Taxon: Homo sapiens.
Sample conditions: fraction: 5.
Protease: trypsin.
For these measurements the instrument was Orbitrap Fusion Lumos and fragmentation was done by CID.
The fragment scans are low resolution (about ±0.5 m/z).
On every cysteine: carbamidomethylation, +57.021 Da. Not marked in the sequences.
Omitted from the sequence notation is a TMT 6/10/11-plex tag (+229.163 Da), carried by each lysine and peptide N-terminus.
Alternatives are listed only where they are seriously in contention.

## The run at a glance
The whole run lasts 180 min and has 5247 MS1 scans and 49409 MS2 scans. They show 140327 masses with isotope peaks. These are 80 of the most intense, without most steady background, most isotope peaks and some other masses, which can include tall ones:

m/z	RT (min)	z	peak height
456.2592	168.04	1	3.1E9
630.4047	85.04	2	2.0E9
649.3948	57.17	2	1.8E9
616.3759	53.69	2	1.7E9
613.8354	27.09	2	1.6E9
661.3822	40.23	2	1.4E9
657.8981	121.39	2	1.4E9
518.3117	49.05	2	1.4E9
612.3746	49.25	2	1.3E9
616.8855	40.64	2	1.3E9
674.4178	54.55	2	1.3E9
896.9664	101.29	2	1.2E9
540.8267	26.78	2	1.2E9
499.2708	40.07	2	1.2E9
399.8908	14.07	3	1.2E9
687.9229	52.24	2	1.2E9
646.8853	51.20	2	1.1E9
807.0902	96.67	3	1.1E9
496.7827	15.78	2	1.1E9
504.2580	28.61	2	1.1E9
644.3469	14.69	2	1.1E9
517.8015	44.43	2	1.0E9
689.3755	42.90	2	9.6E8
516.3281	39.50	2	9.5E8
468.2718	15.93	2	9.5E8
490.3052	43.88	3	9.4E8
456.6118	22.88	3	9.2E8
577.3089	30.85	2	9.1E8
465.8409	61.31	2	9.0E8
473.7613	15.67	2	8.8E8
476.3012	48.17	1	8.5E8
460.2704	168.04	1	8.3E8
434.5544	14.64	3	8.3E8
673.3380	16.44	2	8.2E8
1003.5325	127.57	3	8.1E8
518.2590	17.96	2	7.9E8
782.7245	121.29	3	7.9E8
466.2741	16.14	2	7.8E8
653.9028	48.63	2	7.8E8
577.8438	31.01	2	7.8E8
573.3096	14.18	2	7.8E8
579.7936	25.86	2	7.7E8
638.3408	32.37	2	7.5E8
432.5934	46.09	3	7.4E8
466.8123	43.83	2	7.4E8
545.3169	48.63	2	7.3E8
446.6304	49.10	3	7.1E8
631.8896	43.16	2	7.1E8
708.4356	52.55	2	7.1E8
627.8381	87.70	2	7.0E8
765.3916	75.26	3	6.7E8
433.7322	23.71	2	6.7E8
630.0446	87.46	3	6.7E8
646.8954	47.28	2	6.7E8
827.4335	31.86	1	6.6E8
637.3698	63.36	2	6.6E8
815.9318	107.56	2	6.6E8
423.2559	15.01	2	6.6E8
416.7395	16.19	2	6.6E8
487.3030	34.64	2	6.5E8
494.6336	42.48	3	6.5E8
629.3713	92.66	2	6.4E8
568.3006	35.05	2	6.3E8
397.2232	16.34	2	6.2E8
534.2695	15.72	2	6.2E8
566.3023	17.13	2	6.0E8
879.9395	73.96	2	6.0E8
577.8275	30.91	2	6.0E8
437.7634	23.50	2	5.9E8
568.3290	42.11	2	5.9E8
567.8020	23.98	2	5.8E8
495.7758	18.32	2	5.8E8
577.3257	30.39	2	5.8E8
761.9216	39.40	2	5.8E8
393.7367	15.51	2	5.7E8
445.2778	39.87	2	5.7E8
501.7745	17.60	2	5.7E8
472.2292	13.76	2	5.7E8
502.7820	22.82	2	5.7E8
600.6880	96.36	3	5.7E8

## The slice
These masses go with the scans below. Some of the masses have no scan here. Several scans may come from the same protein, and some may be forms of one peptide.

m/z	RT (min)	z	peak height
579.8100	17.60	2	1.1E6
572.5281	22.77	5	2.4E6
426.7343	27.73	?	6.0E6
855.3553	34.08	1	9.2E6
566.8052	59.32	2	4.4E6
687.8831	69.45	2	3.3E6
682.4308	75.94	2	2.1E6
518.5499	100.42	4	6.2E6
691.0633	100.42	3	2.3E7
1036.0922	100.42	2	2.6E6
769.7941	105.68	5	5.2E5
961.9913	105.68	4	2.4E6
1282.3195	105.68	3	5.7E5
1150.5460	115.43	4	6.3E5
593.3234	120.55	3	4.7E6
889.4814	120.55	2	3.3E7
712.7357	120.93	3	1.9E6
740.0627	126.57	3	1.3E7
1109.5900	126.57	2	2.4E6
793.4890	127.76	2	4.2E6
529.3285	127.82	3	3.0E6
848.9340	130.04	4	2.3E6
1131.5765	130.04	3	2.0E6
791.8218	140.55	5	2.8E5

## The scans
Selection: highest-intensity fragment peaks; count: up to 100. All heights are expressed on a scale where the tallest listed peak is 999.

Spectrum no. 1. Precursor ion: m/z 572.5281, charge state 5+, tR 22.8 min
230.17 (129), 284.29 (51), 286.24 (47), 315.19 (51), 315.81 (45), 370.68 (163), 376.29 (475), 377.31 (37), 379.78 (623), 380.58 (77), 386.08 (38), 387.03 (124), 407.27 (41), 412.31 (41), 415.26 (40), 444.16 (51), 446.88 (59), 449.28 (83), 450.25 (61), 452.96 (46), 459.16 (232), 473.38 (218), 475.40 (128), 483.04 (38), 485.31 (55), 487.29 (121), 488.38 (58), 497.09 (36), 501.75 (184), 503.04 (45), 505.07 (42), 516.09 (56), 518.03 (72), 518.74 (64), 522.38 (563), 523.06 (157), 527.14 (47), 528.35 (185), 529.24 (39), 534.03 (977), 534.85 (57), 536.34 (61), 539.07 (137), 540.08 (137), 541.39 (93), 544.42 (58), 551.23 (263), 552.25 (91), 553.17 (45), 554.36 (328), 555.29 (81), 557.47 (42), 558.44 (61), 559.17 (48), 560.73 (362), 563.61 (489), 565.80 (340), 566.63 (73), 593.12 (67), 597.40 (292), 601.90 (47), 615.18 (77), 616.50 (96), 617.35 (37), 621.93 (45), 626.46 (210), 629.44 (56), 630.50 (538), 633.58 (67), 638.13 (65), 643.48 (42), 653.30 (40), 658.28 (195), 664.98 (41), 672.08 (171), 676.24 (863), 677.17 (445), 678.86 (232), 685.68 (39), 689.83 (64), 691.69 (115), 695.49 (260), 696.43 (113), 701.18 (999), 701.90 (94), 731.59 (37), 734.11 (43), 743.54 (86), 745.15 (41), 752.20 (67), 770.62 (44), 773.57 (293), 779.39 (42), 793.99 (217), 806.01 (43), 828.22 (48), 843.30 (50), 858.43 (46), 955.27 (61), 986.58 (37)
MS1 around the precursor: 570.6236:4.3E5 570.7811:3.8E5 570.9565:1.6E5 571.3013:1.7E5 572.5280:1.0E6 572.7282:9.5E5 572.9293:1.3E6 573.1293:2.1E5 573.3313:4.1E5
Matches:
* KADKESRPENEEERPK: 99%
Fragment annotation:
mz,ion
376.29,y1
473.38,y2
629.44,y3
379.78,y4^2
678.86,y9^2
773.57,b3
701.18,b12^3
534.03,y11^3 or b8^3
565.80,y7^2 or b4^2
630.50,y8^2 or a2
658.28,b11^3 or b2
377.31,y1 iso1

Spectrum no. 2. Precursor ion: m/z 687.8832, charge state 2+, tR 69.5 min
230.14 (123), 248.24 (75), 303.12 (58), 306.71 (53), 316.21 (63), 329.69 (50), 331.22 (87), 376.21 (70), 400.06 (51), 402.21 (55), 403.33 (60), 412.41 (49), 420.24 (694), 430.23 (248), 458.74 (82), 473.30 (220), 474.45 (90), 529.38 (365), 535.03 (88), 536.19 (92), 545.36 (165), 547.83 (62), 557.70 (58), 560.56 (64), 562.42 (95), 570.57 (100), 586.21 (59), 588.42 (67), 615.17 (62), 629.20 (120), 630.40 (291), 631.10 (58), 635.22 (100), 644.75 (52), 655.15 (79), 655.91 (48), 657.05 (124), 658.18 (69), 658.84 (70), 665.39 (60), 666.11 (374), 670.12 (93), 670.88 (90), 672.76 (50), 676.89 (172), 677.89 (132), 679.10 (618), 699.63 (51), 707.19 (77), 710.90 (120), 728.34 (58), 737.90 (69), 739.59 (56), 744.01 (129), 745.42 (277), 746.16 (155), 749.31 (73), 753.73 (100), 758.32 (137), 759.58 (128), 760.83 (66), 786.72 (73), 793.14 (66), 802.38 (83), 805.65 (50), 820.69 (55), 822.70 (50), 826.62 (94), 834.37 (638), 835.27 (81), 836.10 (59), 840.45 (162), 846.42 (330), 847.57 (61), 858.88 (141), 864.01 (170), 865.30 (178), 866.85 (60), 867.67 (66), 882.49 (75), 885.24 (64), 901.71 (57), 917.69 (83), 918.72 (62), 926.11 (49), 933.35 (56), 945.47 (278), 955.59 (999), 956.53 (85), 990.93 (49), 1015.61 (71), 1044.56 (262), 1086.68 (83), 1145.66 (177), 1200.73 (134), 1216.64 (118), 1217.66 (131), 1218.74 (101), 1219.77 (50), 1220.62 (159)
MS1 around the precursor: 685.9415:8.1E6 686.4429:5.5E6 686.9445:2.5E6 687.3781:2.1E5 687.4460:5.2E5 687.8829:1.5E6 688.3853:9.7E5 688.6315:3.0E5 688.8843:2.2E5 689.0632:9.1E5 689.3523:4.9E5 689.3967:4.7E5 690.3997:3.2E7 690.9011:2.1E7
Matches:
* TVVTPLDMNR: 99%
Fragment annotation:
mz,ion
420.24,y3
745.42,y6
846.42,y7
945.47,y8
473.30,y8^2
1044.56,y9
331.22,b1
430.23,b2
529.38,b3
630.40,b4
840.45,b6
955.59,b7
1086.68,b8
1200.73,b9
728.34,y6-NH3
412.41,b2-H2O
679.10,prec-H2O^2
847.57,y7 iso1
956.53,b7 iso1

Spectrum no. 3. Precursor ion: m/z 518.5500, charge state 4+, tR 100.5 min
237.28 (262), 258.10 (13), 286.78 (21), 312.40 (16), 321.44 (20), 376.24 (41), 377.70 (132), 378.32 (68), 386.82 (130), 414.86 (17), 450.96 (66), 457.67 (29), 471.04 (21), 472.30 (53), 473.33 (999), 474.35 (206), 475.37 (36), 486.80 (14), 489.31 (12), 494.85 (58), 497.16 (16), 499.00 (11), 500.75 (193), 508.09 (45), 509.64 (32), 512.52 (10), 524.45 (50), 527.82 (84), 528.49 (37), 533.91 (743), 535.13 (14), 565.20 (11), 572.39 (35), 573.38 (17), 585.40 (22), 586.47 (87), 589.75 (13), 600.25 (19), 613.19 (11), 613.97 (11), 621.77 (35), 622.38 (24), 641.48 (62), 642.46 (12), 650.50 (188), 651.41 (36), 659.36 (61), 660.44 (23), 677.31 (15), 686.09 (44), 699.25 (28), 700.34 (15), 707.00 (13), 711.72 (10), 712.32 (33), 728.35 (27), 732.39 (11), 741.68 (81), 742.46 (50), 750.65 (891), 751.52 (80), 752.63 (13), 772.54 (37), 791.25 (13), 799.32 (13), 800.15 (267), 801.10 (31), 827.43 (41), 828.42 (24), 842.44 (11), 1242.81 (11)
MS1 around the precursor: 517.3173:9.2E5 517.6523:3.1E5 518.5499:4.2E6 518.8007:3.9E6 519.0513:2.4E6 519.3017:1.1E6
Matches:
* GLATSLQNDLQEVPK: 99%
Fragment annotation:
mz,ion
376.24,y1
473.33,y2
237.28,y2^2
586.47,y8^2
650.50,y9^2
659.36,b5
772.54,b6
386.82,b6^2
450.96,b7^2
621.77,b10^2
686.09,b11^2
800.15,b13^2
827.43,y13-H2O^2
741.68,y11-H2O^2 or b12-H2O^2
750.65,y11^2 or b12^2
474.35,y2 iso1
660.44,b5 iso1

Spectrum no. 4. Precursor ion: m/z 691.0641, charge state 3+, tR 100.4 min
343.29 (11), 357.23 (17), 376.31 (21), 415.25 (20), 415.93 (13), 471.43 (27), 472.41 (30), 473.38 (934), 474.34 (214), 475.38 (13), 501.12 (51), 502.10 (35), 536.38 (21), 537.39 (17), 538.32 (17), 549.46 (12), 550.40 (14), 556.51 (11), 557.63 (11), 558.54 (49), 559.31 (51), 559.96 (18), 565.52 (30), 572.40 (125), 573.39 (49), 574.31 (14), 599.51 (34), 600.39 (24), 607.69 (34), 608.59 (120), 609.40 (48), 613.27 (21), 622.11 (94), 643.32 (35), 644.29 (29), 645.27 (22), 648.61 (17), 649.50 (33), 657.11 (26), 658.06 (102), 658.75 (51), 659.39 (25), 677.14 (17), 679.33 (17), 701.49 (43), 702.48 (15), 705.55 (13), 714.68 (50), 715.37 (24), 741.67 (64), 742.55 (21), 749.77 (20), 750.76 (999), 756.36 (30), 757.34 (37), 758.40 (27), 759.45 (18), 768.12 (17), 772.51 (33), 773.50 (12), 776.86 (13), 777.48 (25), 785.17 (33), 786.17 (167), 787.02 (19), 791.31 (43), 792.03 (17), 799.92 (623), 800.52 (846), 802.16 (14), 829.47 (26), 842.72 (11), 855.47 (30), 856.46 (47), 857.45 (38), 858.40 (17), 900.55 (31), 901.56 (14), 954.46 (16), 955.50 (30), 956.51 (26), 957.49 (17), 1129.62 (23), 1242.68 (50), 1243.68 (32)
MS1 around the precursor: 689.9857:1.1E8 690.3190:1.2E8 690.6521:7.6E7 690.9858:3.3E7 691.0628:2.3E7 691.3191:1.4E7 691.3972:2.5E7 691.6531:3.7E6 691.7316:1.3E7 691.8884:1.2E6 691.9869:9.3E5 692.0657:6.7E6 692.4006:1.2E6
Same neutral mass as scan 3, in a different charge state and at about the same time. The peaks in common include scan 3's b5, b6, b10^2, b13^2, y1 and y2.
Matches:
* GLATSLQNDLQEVPK: 99%
Fragment annotation:
mz,ion
376.31,y1
473.38,y2
701.49,y4
829.47,y5
471.43,b3
659.39,b5
772.51,b6
900.55,b7
1129.62,b9
565.52,b9^2
1242.68,b10
622.11,b10^2
799.92,b13^2
572.40,y3 or b4
750.76,y11^2 or b12^2
474.34,y2 iso1
702.48,y4 iso1
773.50,b6 iso1
901.56,b7 iso1
1243.68,b10 iso1

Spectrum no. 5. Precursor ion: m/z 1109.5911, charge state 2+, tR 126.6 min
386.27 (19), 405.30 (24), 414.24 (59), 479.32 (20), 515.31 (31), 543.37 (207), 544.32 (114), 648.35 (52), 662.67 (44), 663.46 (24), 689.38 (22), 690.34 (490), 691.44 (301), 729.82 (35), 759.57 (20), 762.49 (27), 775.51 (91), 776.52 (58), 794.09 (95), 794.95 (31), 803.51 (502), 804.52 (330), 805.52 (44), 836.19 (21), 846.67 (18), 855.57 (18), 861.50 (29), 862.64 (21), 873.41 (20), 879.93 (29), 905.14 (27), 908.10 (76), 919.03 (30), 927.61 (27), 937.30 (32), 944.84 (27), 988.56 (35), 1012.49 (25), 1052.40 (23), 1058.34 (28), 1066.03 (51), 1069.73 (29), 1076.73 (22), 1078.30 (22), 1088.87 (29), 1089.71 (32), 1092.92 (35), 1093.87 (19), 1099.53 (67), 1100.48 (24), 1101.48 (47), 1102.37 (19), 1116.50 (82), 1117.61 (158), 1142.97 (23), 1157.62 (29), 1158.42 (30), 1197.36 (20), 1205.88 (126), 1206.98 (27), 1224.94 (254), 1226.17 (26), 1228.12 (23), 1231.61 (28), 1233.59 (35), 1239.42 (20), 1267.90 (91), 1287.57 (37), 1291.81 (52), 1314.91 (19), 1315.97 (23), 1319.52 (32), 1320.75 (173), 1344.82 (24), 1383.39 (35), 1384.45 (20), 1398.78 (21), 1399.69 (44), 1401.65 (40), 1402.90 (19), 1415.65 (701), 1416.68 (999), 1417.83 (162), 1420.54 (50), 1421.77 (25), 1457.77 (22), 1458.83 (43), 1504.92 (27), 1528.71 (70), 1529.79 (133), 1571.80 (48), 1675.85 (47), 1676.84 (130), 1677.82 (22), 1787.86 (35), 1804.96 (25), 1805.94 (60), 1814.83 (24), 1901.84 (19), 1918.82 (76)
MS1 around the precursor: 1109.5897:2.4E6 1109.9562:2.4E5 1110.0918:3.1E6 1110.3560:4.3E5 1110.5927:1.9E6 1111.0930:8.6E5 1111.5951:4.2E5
Matches:
* ALEFIPSDQQVINEMVR: 99%
Fragment annotation:
mz,ion
405.30,y3
648.35,y5
988.56,y8
1116.50,y9
1231.61,y10
1415.65,y12
1528.71,y13
1675.85,y14
1804.96,y15
414.24,b2
543.37,b3
690.34,b4
803.51,b5
1457.77,b11
1099.53,y9-NH3
1787.86,y15-NH3
386.27,a2
515.31,a3
775.51,a5
804.52,b5 iso1
1100.48,y9-NH3 iso1

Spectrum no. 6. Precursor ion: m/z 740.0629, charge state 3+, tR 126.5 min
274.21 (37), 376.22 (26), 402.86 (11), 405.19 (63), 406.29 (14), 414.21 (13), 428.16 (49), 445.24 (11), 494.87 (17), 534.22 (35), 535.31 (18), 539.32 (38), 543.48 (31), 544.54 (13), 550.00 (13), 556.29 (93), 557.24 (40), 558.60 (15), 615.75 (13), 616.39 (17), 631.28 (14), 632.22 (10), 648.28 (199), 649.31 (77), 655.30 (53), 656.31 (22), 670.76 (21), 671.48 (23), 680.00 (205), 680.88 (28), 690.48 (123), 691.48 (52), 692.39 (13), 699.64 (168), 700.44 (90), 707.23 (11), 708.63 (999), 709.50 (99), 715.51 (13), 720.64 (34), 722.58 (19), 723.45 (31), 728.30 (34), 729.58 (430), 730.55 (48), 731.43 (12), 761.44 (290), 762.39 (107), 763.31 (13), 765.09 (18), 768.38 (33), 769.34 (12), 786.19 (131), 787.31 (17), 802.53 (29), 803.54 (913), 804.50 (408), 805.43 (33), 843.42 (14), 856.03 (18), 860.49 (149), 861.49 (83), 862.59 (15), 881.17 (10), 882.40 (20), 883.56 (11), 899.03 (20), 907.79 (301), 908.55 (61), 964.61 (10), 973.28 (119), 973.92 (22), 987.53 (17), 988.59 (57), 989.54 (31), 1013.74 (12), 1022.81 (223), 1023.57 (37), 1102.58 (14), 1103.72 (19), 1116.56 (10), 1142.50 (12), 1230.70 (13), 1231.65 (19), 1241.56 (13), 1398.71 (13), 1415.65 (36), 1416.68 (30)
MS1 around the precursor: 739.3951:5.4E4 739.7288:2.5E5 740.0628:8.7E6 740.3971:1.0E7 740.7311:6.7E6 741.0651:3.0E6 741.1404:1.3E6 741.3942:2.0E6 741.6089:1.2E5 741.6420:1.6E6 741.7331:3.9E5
Same neutral mass as scan 5, at another charge and at about the same time. Shared peaks include that scan's b4, b5, y3, y5, y8, y10 and y12.
Matches:
* ALEFIPSDQQVINEMVR: 99%
Fragment annotation:
mz,ion
274.21,y2
405.19,y3
534.22,y4
648.28,y5
761.44,y6
860.49,y7
988.59,y8
1231.65,y10
1415.65,y12
708.63,y12^2
690.48,b4
803.54,b5
1230.70,b9
680.00,b10^2
729.58,b11^2
786.19,b12^2
907.79,b14^2
973.28,b15^2
1022.81,b16^2
699.64,y12-H2O^2
406.29,y3 iso1
649.31,y5 iso1
691.48,b4 iso1
762.39,y6 iso1
804.50,b5 iso1
861.49,y7 iso1
989.54,y8 iso1
1416.68,y12 iso1

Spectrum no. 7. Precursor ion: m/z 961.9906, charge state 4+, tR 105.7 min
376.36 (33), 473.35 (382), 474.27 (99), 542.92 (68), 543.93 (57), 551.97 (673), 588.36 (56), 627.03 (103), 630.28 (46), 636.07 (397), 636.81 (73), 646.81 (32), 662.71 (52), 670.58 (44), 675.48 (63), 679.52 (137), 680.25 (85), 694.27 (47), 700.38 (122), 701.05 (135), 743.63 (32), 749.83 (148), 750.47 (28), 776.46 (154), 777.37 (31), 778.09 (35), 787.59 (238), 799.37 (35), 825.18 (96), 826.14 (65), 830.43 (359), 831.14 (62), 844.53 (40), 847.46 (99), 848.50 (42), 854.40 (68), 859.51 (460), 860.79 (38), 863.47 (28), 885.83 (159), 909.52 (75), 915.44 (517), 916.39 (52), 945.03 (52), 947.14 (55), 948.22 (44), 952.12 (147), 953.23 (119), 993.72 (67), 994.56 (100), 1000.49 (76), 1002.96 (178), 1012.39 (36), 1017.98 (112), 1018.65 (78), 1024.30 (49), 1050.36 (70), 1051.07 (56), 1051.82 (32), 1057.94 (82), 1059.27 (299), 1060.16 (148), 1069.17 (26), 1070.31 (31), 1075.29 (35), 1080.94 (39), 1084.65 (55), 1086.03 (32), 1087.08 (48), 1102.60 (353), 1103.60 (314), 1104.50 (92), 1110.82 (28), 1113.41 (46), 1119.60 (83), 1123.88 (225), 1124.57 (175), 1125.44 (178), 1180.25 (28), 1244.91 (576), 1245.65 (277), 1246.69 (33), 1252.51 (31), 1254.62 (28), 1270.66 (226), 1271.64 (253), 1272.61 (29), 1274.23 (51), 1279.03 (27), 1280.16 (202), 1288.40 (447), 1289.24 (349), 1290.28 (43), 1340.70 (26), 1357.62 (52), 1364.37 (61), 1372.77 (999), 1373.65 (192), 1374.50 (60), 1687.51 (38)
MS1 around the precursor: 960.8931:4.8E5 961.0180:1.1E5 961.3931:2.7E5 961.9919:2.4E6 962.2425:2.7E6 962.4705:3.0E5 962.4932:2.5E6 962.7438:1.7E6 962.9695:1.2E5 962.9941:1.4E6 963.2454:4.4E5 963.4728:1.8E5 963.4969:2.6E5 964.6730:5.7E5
Matches:
* FGAYM(ox)QVHIQNDGPVTIELESPAPGTATSDPK: 98%
Fragment annotation:
mz,ion
376.36,y1
473.35,y2
588.36,y3
675.48,y4
776.46,y5
847.46,y6
1102.60,y9
551.97,y9^2
1270.66,y11
636.07,y11^2
1357.62,y12
679.52,y12^2
1070.31,y19^2
952.12,b15^2
1002.96,b16^2
1059.27,b17^2
1123.88,b18^2
1180.25,b19^2
1244.91,b20^2
1288.40,b21^2
1084.65,y9-H2O
1340.70,y12-NH3
915.44,a6 or b23^3
474.27,y2 iso1
777.37,y5 iso1
848.50,y6 iso1

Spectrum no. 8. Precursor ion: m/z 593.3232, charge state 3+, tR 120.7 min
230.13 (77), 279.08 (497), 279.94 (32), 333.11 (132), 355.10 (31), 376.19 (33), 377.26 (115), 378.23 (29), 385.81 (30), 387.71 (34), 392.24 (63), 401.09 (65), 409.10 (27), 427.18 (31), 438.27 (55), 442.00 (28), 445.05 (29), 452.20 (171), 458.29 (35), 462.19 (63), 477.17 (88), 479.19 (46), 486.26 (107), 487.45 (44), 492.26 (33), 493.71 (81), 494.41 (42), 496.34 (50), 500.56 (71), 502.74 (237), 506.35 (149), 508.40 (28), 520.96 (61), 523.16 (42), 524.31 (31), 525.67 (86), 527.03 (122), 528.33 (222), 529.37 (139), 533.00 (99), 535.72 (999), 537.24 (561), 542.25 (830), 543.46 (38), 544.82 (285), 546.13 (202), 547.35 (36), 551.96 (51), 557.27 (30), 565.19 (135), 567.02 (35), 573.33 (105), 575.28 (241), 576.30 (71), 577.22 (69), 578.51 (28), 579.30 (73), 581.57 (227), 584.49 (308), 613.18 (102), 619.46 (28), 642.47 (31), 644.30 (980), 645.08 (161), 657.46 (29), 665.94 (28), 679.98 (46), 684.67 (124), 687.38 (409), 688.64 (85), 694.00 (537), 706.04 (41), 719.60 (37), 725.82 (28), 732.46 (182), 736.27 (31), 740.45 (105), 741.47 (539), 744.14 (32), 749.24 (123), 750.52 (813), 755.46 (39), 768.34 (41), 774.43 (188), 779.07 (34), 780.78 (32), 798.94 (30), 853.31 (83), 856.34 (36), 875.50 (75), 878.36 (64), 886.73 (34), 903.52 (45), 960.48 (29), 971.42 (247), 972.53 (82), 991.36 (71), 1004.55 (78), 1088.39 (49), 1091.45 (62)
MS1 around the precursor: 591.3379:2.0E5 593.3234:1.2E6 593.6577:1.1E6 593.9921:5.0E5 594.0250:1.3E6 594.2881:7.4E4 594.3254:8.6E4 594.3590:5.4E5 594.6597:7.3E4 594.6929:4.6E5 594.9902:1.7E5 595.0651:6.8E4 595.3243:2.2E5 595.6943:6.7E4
Matches:
* GQLPDYTSPVVLPY: 90%
Fragment annotation:
mz,ion
279.08,y2
392.24,y3
687.38,y6
774.43,y7
875.50,y8
528.33,b3
740.45,b5
903.52,b6
1004.55,b7
502.74,b7^2
1091.45,b8
546.13,b8^2
644.30,b10^2
694.00,b11^2
750.52,b12^2
493.71,b7-H2O^2
537.24,b8-H2O^2
741.47,b12-H2O^2

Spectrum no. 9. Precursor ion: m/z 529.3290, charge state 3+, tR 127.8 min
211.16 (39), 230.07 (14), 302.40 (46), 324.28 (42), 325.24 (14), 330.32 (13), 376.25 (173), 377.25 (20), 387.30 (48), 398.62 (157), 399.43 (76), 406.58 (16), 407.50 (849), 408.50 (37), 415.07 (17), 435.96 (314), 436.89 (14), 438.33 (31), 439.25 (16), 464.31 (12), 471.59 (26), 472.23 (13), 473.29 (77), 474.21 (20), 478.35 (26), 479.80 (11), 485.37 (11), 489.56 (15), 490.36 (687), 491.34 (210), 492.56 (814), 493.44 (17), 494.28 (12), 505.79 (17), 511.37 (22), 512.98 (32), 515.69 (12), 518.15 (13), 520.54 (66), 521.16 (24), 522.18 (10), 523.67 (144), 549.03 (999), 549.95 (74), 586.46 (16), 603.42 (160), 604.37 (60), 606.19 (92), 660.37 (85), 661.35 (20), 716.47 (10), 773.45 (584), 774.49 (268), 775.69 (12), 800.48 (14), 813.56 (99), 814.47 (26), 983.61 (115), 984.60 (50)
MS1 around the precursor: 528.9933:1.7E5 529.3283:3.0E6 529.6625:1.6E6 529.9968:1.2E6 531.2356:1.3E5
Matches:
* APDFLPLLNK: 99%
Fragment annotation:
mz,ion
376.25,y1
490.36,y2
603.42,y3
302.40,y3^2
813.56,y5
407.50,y5^2
660.37,b4
773.45,b5
387.30,b5^2
435.96,b6^2
983.61,b7
492.56,b7^2
549.03,b8^2
606.19,b9^2
473.29,y2-NH3
523.67,prec-H2O^3
377.25,y1 iso1
474.21,y2-NH3 iso1
491.34,y2 iso1
604.37,y3 iso1
661.35,b4 iso1
774.49,b5 iso1
814.47,y5 iso1
984.60,b7 iso1

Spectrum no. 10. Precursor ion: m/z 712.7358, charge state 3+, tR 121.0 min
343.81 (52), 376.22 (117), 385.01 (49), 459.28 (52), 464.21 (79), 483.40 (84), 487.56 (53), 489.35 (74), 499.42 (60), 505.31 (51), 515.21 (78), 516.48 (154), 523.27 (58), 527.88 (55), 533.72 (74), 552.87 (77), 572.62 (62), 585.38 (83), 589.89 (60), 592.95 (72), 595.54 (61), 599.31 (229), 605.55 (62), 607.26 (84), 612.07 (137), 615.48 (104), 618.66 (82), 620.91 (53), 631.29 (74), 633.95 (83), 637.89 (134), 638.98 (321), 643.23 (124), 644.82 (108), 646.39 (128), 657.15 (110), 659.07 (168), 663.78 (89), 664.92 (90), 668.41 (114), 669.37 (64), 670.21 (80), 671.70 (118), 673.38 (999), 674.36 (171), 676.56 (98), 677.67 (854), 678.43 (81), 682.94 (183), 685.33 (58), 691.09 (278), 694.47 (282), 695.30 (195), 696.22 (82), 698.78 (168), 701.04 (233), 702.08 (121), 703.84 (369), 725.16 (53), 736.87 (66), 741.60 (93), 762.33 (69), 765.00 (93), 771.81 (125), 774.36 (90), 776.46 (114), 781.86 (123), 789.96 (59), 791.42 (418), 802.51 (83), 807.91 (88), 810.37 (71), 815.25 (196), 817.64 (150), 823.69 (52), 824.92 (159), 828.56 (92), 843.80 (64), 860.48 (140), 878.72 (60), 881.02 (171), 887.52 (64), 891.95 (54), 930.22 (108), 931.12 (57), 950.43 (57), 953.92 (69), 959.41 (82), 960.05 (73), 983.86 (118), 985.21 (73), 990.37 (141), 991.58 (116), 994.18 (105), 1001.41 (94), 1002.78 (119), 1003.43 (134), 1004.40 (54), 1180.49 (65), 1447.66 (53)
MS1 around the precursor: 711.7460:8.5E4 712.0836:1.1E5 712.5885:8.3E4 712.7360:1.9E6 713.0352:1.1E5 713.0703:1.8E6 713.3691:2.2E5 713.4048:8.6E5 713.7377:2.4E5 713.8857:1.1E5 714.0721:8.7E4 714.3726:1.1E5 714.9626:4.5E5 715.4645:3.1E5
Matches: none found

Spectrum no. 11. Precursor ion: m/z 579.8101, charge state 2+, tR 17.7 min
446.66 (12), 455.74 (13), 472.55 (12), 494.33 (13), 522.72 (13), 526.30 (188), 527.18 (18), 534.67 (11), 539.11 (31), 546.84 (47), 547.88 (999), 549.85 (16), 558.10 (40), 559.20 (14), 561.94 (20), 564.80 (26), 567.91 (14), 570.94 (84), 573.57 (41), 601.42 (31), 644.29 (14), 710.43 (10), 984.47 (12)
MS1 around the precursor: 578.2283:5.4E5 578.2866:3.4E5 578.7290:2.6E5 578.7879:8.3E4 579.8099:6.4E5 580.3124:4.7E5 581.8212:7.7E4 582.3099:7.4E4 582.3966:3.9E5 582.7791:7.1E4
Matches:
* ELEHM(ox)VR: 90%
Fragment annotation:
mz,ion
558.10,y4
601.42,b3
573.57,a3
570.94,prec-H2O^2
559.20,y4 iso1

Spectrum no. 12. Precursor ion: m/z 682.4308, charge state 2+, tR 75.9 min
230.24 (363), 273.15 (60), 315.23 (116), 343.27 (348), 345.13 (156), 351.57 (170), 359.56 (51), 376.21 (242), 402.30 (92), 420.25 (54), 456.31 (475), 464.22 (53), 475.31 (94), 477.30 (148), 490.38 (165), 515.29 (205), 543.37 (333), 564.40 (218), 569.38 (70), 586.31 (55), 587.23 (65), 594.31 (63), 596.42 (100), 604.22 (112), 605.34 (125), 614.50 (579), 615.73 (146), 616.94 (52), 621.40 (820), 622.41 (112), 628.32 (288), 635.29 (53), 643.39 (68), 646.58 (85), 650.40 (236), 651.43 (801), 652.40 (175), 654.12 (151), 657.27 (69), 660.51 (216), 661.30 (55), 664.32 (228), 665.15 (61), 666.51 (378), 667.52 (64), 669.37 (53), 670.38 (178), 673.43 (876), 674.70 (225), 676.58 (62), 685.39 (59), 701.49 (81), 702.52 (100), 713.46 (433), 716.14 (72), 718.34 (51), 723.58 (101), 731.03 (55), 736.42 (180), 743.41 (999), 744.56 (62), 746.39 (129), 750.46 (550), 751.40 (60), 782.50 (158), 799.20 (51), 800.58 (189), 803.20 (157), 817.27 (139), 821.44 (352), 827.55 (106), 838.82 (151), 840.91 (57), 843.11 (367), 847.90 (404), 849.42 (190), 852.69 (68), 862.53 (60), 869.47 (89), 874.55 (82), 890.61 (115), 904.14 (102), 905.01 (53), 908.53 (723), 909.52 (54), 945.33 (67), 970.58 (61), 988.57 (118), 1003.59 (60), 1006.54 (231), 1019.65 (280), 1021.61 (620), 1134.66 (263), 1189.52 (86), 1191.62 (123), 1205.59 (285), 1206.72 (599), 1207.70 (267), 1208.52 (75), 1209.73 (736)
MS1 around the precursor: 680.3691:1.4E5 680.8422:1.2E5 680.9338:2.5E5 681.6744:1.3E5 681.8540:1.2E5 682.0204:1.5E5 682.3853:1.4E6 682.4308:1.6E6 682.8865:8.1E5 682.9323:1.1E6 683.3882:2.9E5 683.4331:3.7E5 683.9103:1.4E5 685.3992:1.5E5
Matches:
* LLSAVSSTK: 99%
Fragment annotation:
mz,ion
376.21,y1
477.30,y2
564.40,y3
651.43,y4
750.46,y5
821.44,y6
908.53,y7
1021.61,y8
343.27,b1
456.31,b2
543.37,b3
614.50,b4
713.46,b5
800.58,b6
988.57,b8
1003.59,y8-H2O
596.42,b4-H2O
782.50,b6-H2O
869.47,b7-H2O
970.58,b8-H2O
315.23,a1
515.29,a3
673.43,prec-H2O^2
652.40,y4 iso1
751.40,y5 iso1
909.52,y7 iso1

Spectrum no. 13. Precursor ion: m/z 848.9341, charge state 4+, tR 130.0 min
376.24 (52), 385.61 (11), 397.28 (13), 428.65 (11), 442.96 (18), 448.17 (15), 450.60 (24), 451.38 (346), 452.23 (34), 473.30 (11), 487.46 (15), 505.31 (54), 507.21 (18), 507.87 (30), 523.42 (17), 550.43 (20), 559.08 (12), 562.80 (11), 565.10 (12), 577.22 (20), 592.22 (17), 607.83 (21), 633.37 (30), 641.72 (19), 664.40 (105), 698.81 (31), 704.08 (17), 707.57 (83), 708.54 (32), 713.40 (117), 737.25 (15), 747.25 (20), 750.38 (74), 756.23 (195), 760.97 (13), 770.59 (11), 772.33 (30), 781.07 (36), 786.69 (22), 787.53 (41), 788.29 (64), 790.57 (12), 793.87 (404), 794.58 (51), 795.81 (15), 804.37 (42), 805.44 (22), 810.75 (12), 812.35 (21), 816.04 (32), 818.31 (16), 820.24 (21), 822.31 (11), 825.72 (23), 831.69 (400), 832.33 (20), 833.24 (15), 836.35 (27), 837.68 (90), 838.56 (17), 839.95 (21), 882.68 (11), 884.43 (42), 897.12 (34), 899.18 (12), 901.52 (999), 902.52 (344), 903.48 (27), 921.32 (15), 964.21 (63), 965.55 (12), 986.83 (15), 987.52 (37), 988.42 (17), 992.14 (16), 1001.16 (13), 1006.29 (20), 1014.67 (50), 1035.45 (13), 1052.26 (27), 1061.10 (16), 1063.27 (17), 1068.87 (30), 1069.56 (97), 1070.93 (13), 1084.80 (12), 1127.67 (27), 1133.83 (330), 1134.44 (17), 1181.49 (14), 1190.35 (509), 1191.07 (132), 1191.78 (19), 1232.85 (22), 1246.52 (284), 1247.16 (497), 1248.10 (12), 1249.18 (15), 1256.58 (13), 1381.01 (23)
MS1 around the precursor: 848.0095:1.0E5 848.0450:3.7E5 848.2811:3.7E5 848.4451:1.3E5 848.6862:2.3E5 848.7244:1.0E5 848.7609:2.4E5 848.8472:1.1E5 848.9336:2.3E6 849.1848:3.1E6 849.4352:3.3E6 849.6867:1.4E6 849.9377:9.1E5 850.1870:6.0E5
Matches:
* EGQHDVFGDISFLQGNYELLPGNQEK: 99%
Fragment annotation:
mz,ion
376.24,y1
505.31,y2
633.37,y3
804.37,y5
901.52,y6
451.38,y6^2
1014.67,y7
507.87,y7^2
1127.67,y8
607.83,b9^2
837.68,b13^2
1133.83,b18^2
1190.35,b19^2
1246.52,b20^2
884.43,y6-NH3
664.40,b10^2 or b4-NH3
805.44,y5 iso1
902.52,y6 iso1

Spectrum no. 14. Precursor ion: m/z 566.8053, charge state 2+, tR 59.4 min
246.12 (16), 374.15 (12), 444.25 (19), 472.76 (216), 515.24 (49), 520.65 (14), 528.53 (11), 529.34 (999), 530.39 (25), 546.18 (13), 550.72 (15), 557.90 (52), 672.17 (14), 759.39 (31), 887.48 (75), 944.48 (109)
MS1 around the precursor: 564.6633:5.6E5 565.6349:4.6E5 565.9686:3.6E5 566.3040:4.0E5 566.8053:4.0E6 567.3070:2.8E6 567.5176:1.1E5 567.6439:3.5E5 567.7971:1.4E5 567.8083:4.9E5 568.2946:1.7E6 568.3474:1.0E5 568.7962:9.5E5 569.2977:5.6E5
Matches:
* SEAELQGLG: 90%
Fragment annotation:
mz,ion
246.12,y3
759.39,b5
887.48,b6
944.48,b7
557.90,prec-H2O^2

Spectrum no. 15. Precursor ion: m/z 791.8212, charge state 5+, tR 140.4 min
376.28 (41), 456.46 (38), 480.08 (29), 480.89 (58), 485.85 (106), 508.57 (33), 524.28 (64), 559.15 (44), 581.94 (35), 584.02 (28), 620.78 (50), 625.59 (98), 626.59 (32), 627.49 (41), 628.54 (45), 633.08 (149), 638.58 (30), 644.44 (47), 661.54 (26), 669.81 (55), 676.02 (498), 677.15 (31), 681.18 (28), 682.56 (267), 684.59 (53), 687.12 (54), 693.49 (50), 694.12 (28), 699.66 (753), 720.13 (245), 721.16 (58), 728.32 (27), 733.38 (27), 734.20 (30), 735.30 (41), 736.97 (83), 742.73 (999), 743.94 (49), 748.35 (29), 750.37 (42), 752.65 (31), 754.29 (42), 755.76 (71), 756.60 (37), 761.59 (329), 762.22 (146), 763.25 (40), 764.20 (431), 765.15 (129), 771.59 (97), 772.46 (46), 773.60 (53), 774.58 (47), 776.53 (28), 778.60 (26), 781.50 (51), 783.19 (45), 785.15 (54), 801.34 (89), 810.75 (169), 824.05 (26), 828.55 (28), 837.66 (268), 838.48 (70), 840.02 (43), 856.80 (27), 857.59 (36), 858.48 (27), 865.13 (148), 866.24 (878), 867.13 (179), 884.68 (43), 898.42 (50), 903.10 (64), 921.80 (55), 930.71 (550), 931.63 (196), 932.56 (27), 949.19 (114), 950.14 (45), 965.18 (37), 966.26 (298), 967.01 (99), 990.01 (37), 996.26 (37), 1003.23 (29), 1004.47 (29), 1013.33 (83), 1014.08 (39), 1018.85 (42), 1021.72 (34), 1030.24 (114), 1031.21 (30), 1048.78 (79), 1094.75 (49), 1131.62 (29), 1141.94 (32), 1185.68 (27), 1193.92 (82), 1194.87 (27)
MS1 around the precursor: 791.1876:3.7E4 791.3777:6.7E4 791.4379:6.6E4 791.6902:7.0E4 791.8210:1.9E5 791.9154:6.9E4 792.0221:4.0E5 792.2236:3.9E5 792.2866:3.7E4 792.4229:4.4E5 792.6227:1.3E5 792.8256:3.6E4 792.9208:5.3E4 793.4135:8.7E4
Matches:
* GNKPDFHLAMPTEQAEGFYNSFLEQLRK: 99%
Fragment annotation:
mz,ion
376.28,y1
773.60,y4
625.59,y8^2
682.56,y9^2
866.24,y12^2
930.71,y13^2
966.26,y14^2
1030.24,y15^2
485.85,b5^2
720.13,b9^2
949.19,b13^2
1013.33,b14^2
676.02,b14^3
699.66,b15^3
742.73,b16^3
761.59,b17^3
810.75,b18^3
865.13,b19^3
764.20,y10^2 or y17^3
837.66,y11^2 or b4-H2O
1193.92,y18^2 or b27^3

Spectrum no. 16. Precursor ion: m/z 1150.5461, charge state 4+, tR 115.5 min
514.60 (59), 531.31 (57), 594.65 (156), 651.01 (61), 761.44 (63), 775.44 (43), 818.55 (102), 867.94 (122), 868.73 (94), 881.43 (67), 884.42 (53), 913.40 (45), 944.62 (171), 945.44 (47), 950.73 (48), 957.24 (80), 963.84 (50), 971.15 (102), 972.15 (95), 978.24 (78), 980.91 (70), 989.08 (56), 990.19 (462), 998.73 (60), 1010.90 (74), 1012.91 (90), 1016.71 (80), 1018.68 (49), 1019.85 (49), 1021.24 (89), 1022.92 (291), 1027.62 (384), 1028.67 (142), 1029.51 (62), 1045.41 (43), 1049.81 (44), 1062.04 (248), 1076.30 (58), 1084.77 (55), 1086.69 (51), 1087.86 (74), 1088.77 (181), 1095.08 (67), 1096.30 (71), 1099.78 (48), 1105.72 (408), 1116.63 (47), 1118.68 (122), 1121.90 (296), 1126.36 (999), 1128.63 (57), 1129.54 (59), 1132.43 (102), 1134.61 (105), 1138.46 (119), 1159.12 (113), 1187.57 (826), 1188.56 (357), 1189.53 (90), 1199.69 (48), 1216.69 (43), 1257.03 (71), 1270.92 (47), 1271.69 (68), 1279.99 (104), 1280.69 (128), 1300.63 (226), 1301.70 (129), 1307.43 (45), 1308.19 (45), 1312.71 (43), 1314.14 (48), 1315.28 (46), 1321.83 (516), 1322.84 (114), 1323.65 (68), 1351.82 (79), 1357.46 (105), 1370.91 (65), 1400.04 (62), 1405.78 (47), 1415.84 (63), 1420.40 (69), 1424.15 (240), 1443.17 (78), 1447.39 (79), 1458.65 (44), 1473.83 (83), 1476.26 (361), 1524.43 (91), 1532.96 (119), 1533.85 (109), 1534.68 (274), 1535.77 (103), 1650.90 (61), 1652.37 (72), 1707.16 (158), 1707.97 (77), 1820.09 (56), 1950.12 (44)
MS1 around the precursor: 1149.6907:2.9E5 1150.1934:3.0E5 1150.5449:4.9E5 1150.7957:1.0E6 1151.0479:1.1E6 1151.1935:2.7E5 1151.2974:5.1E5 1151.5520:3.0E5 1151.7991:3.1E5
Matches:
* AAPPPPALTPDS(ph)QTVDSSCKT(ph)PEVSFLPEEATEEAGVR: 20%
* AAPPPPALTPDS(ph)QTVDSS(ph)CKTPEVSFLPEEATEEAGVR: 15%
* AAPPPPALTPDS(ph)QTVDS(ph)SCKTPEVSFLPEEATEEAGVR: 10%
* AAPPPPALTPDS(ph)QT(ph)VDSSCKTPEVSFLPEEATEEAGVR: 5%
Fragment annotation (top candidate):
mz,ion
531.31,y5
761.44,y7
1187.57,y11
594.65,y11^2
1300.63,y12
651.01,y12^2
1534.68,y14
1021.24,y18^2
1199.69,y19^2
1424.15,y23^2
1473.83,y24^2
1016.71,y25^3
944.62,b8
1707.16,b27^2
1027.62,b9-H2O
1321.83,b21-H3PO4^2
1279.99,y20^2 or b20^2
1524.43,y25^2 or b24-H2O^2
1126.36,prec-H3PO4^4
945.44,b8 iso1
1028.67,b9-H2O iso1
1188.56,y11 iso1
1301.70,y12 iso1

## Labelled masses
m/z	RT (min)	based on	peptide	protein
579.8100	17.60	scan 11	ELEHM(ox)VR	DTD1
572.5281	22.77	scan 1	KADKESRPENEEERPK	RP2
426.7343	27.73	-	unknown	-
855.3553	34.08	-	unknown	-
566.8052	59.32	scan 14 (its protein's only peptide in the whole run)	SEAELQGLG	SH2D5 (rests on one peptide)
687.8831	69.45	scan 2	TVVTPLDMNR	TOPBP1
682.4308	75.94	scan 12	LLSAVSSTK	TOPBP1
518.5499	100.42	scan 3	GLATSLQNDLQEVPK	SPART
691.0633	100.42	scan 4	GLATSLQNDLQEVPK	SPART
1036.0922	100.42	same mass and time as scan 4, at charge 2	GLATSLQNDLQEVPK	SPART
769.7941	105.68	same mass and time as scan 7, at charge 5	FGAYM(ox)QVHIQNDGPVTIELESPAPGTATSDPK	DTD1
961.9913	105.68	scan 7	FGAYM(ox)QVHIQNDGPVTIELESPAPGTATSDPK	DTD1
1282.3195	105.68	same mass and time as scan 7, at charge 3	FGAYM(ox)QVHIQNDGPVTIELESPAPGTATSDPK	DTD1
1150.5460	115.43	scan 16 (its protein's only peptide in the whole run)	AAPPPPALTPDS(ph)QTVDSSCKT(ph)PEVSFLPEEATEEAGVR (only a guess)	SCAF1, if the peptide is right (rests on one peptide)
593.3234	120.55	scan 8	GQLPDYTSPVVLPY	DRG1
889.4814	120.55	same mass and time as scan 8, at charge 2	GQLPDYTSPVVLPY	DRG1
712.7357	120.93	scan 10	unknown	-
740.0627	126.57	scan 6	ALEFIPSDQQVINEMVR	PUM1
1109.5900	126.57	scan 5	ALEFIPSDQQVINEMVR	PUM1
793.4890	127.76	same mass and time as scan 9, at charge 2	APDFLPLLNK	RP2
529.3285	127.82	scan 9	APDFLPLLNK	RP2
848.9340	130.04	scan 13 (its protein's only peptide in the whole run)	EGQHDVFGDISFLQGNYELLPGNQEK	CDC42EP3 (rests on one peptide)
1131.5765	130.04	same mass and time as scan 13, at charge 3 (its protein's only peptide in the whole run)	EGQHDVFGDISFLQGNYELLPGNQEK	CDC42EP3 (rests on one peptide)
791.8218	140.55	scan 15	GNKPDFHLAMPTEQAEGFYNSFLEQLRK	DTD1

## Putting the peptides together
- Scans 1 and 9: 2 peptides of Protein XRP2 (RP2, O75695). These scans cover residues 10-25 and 285-294 of its 350 residues.
- Scans 2 and 12: 2 peptides of DNA topoisomerase 2-binding protein 1 (TOPBP1, Q92547). These scans cover residues 776-785 and 1014-1022 of its 1522 residues.
- Scans 7, 11 and 15: 3 peptides of D-aminoacyl-tRNA deacylase 1 (DTD1, Q8TEA8). These scans cover residues 41-47, 88-115 and 127-158 of its 209 residues.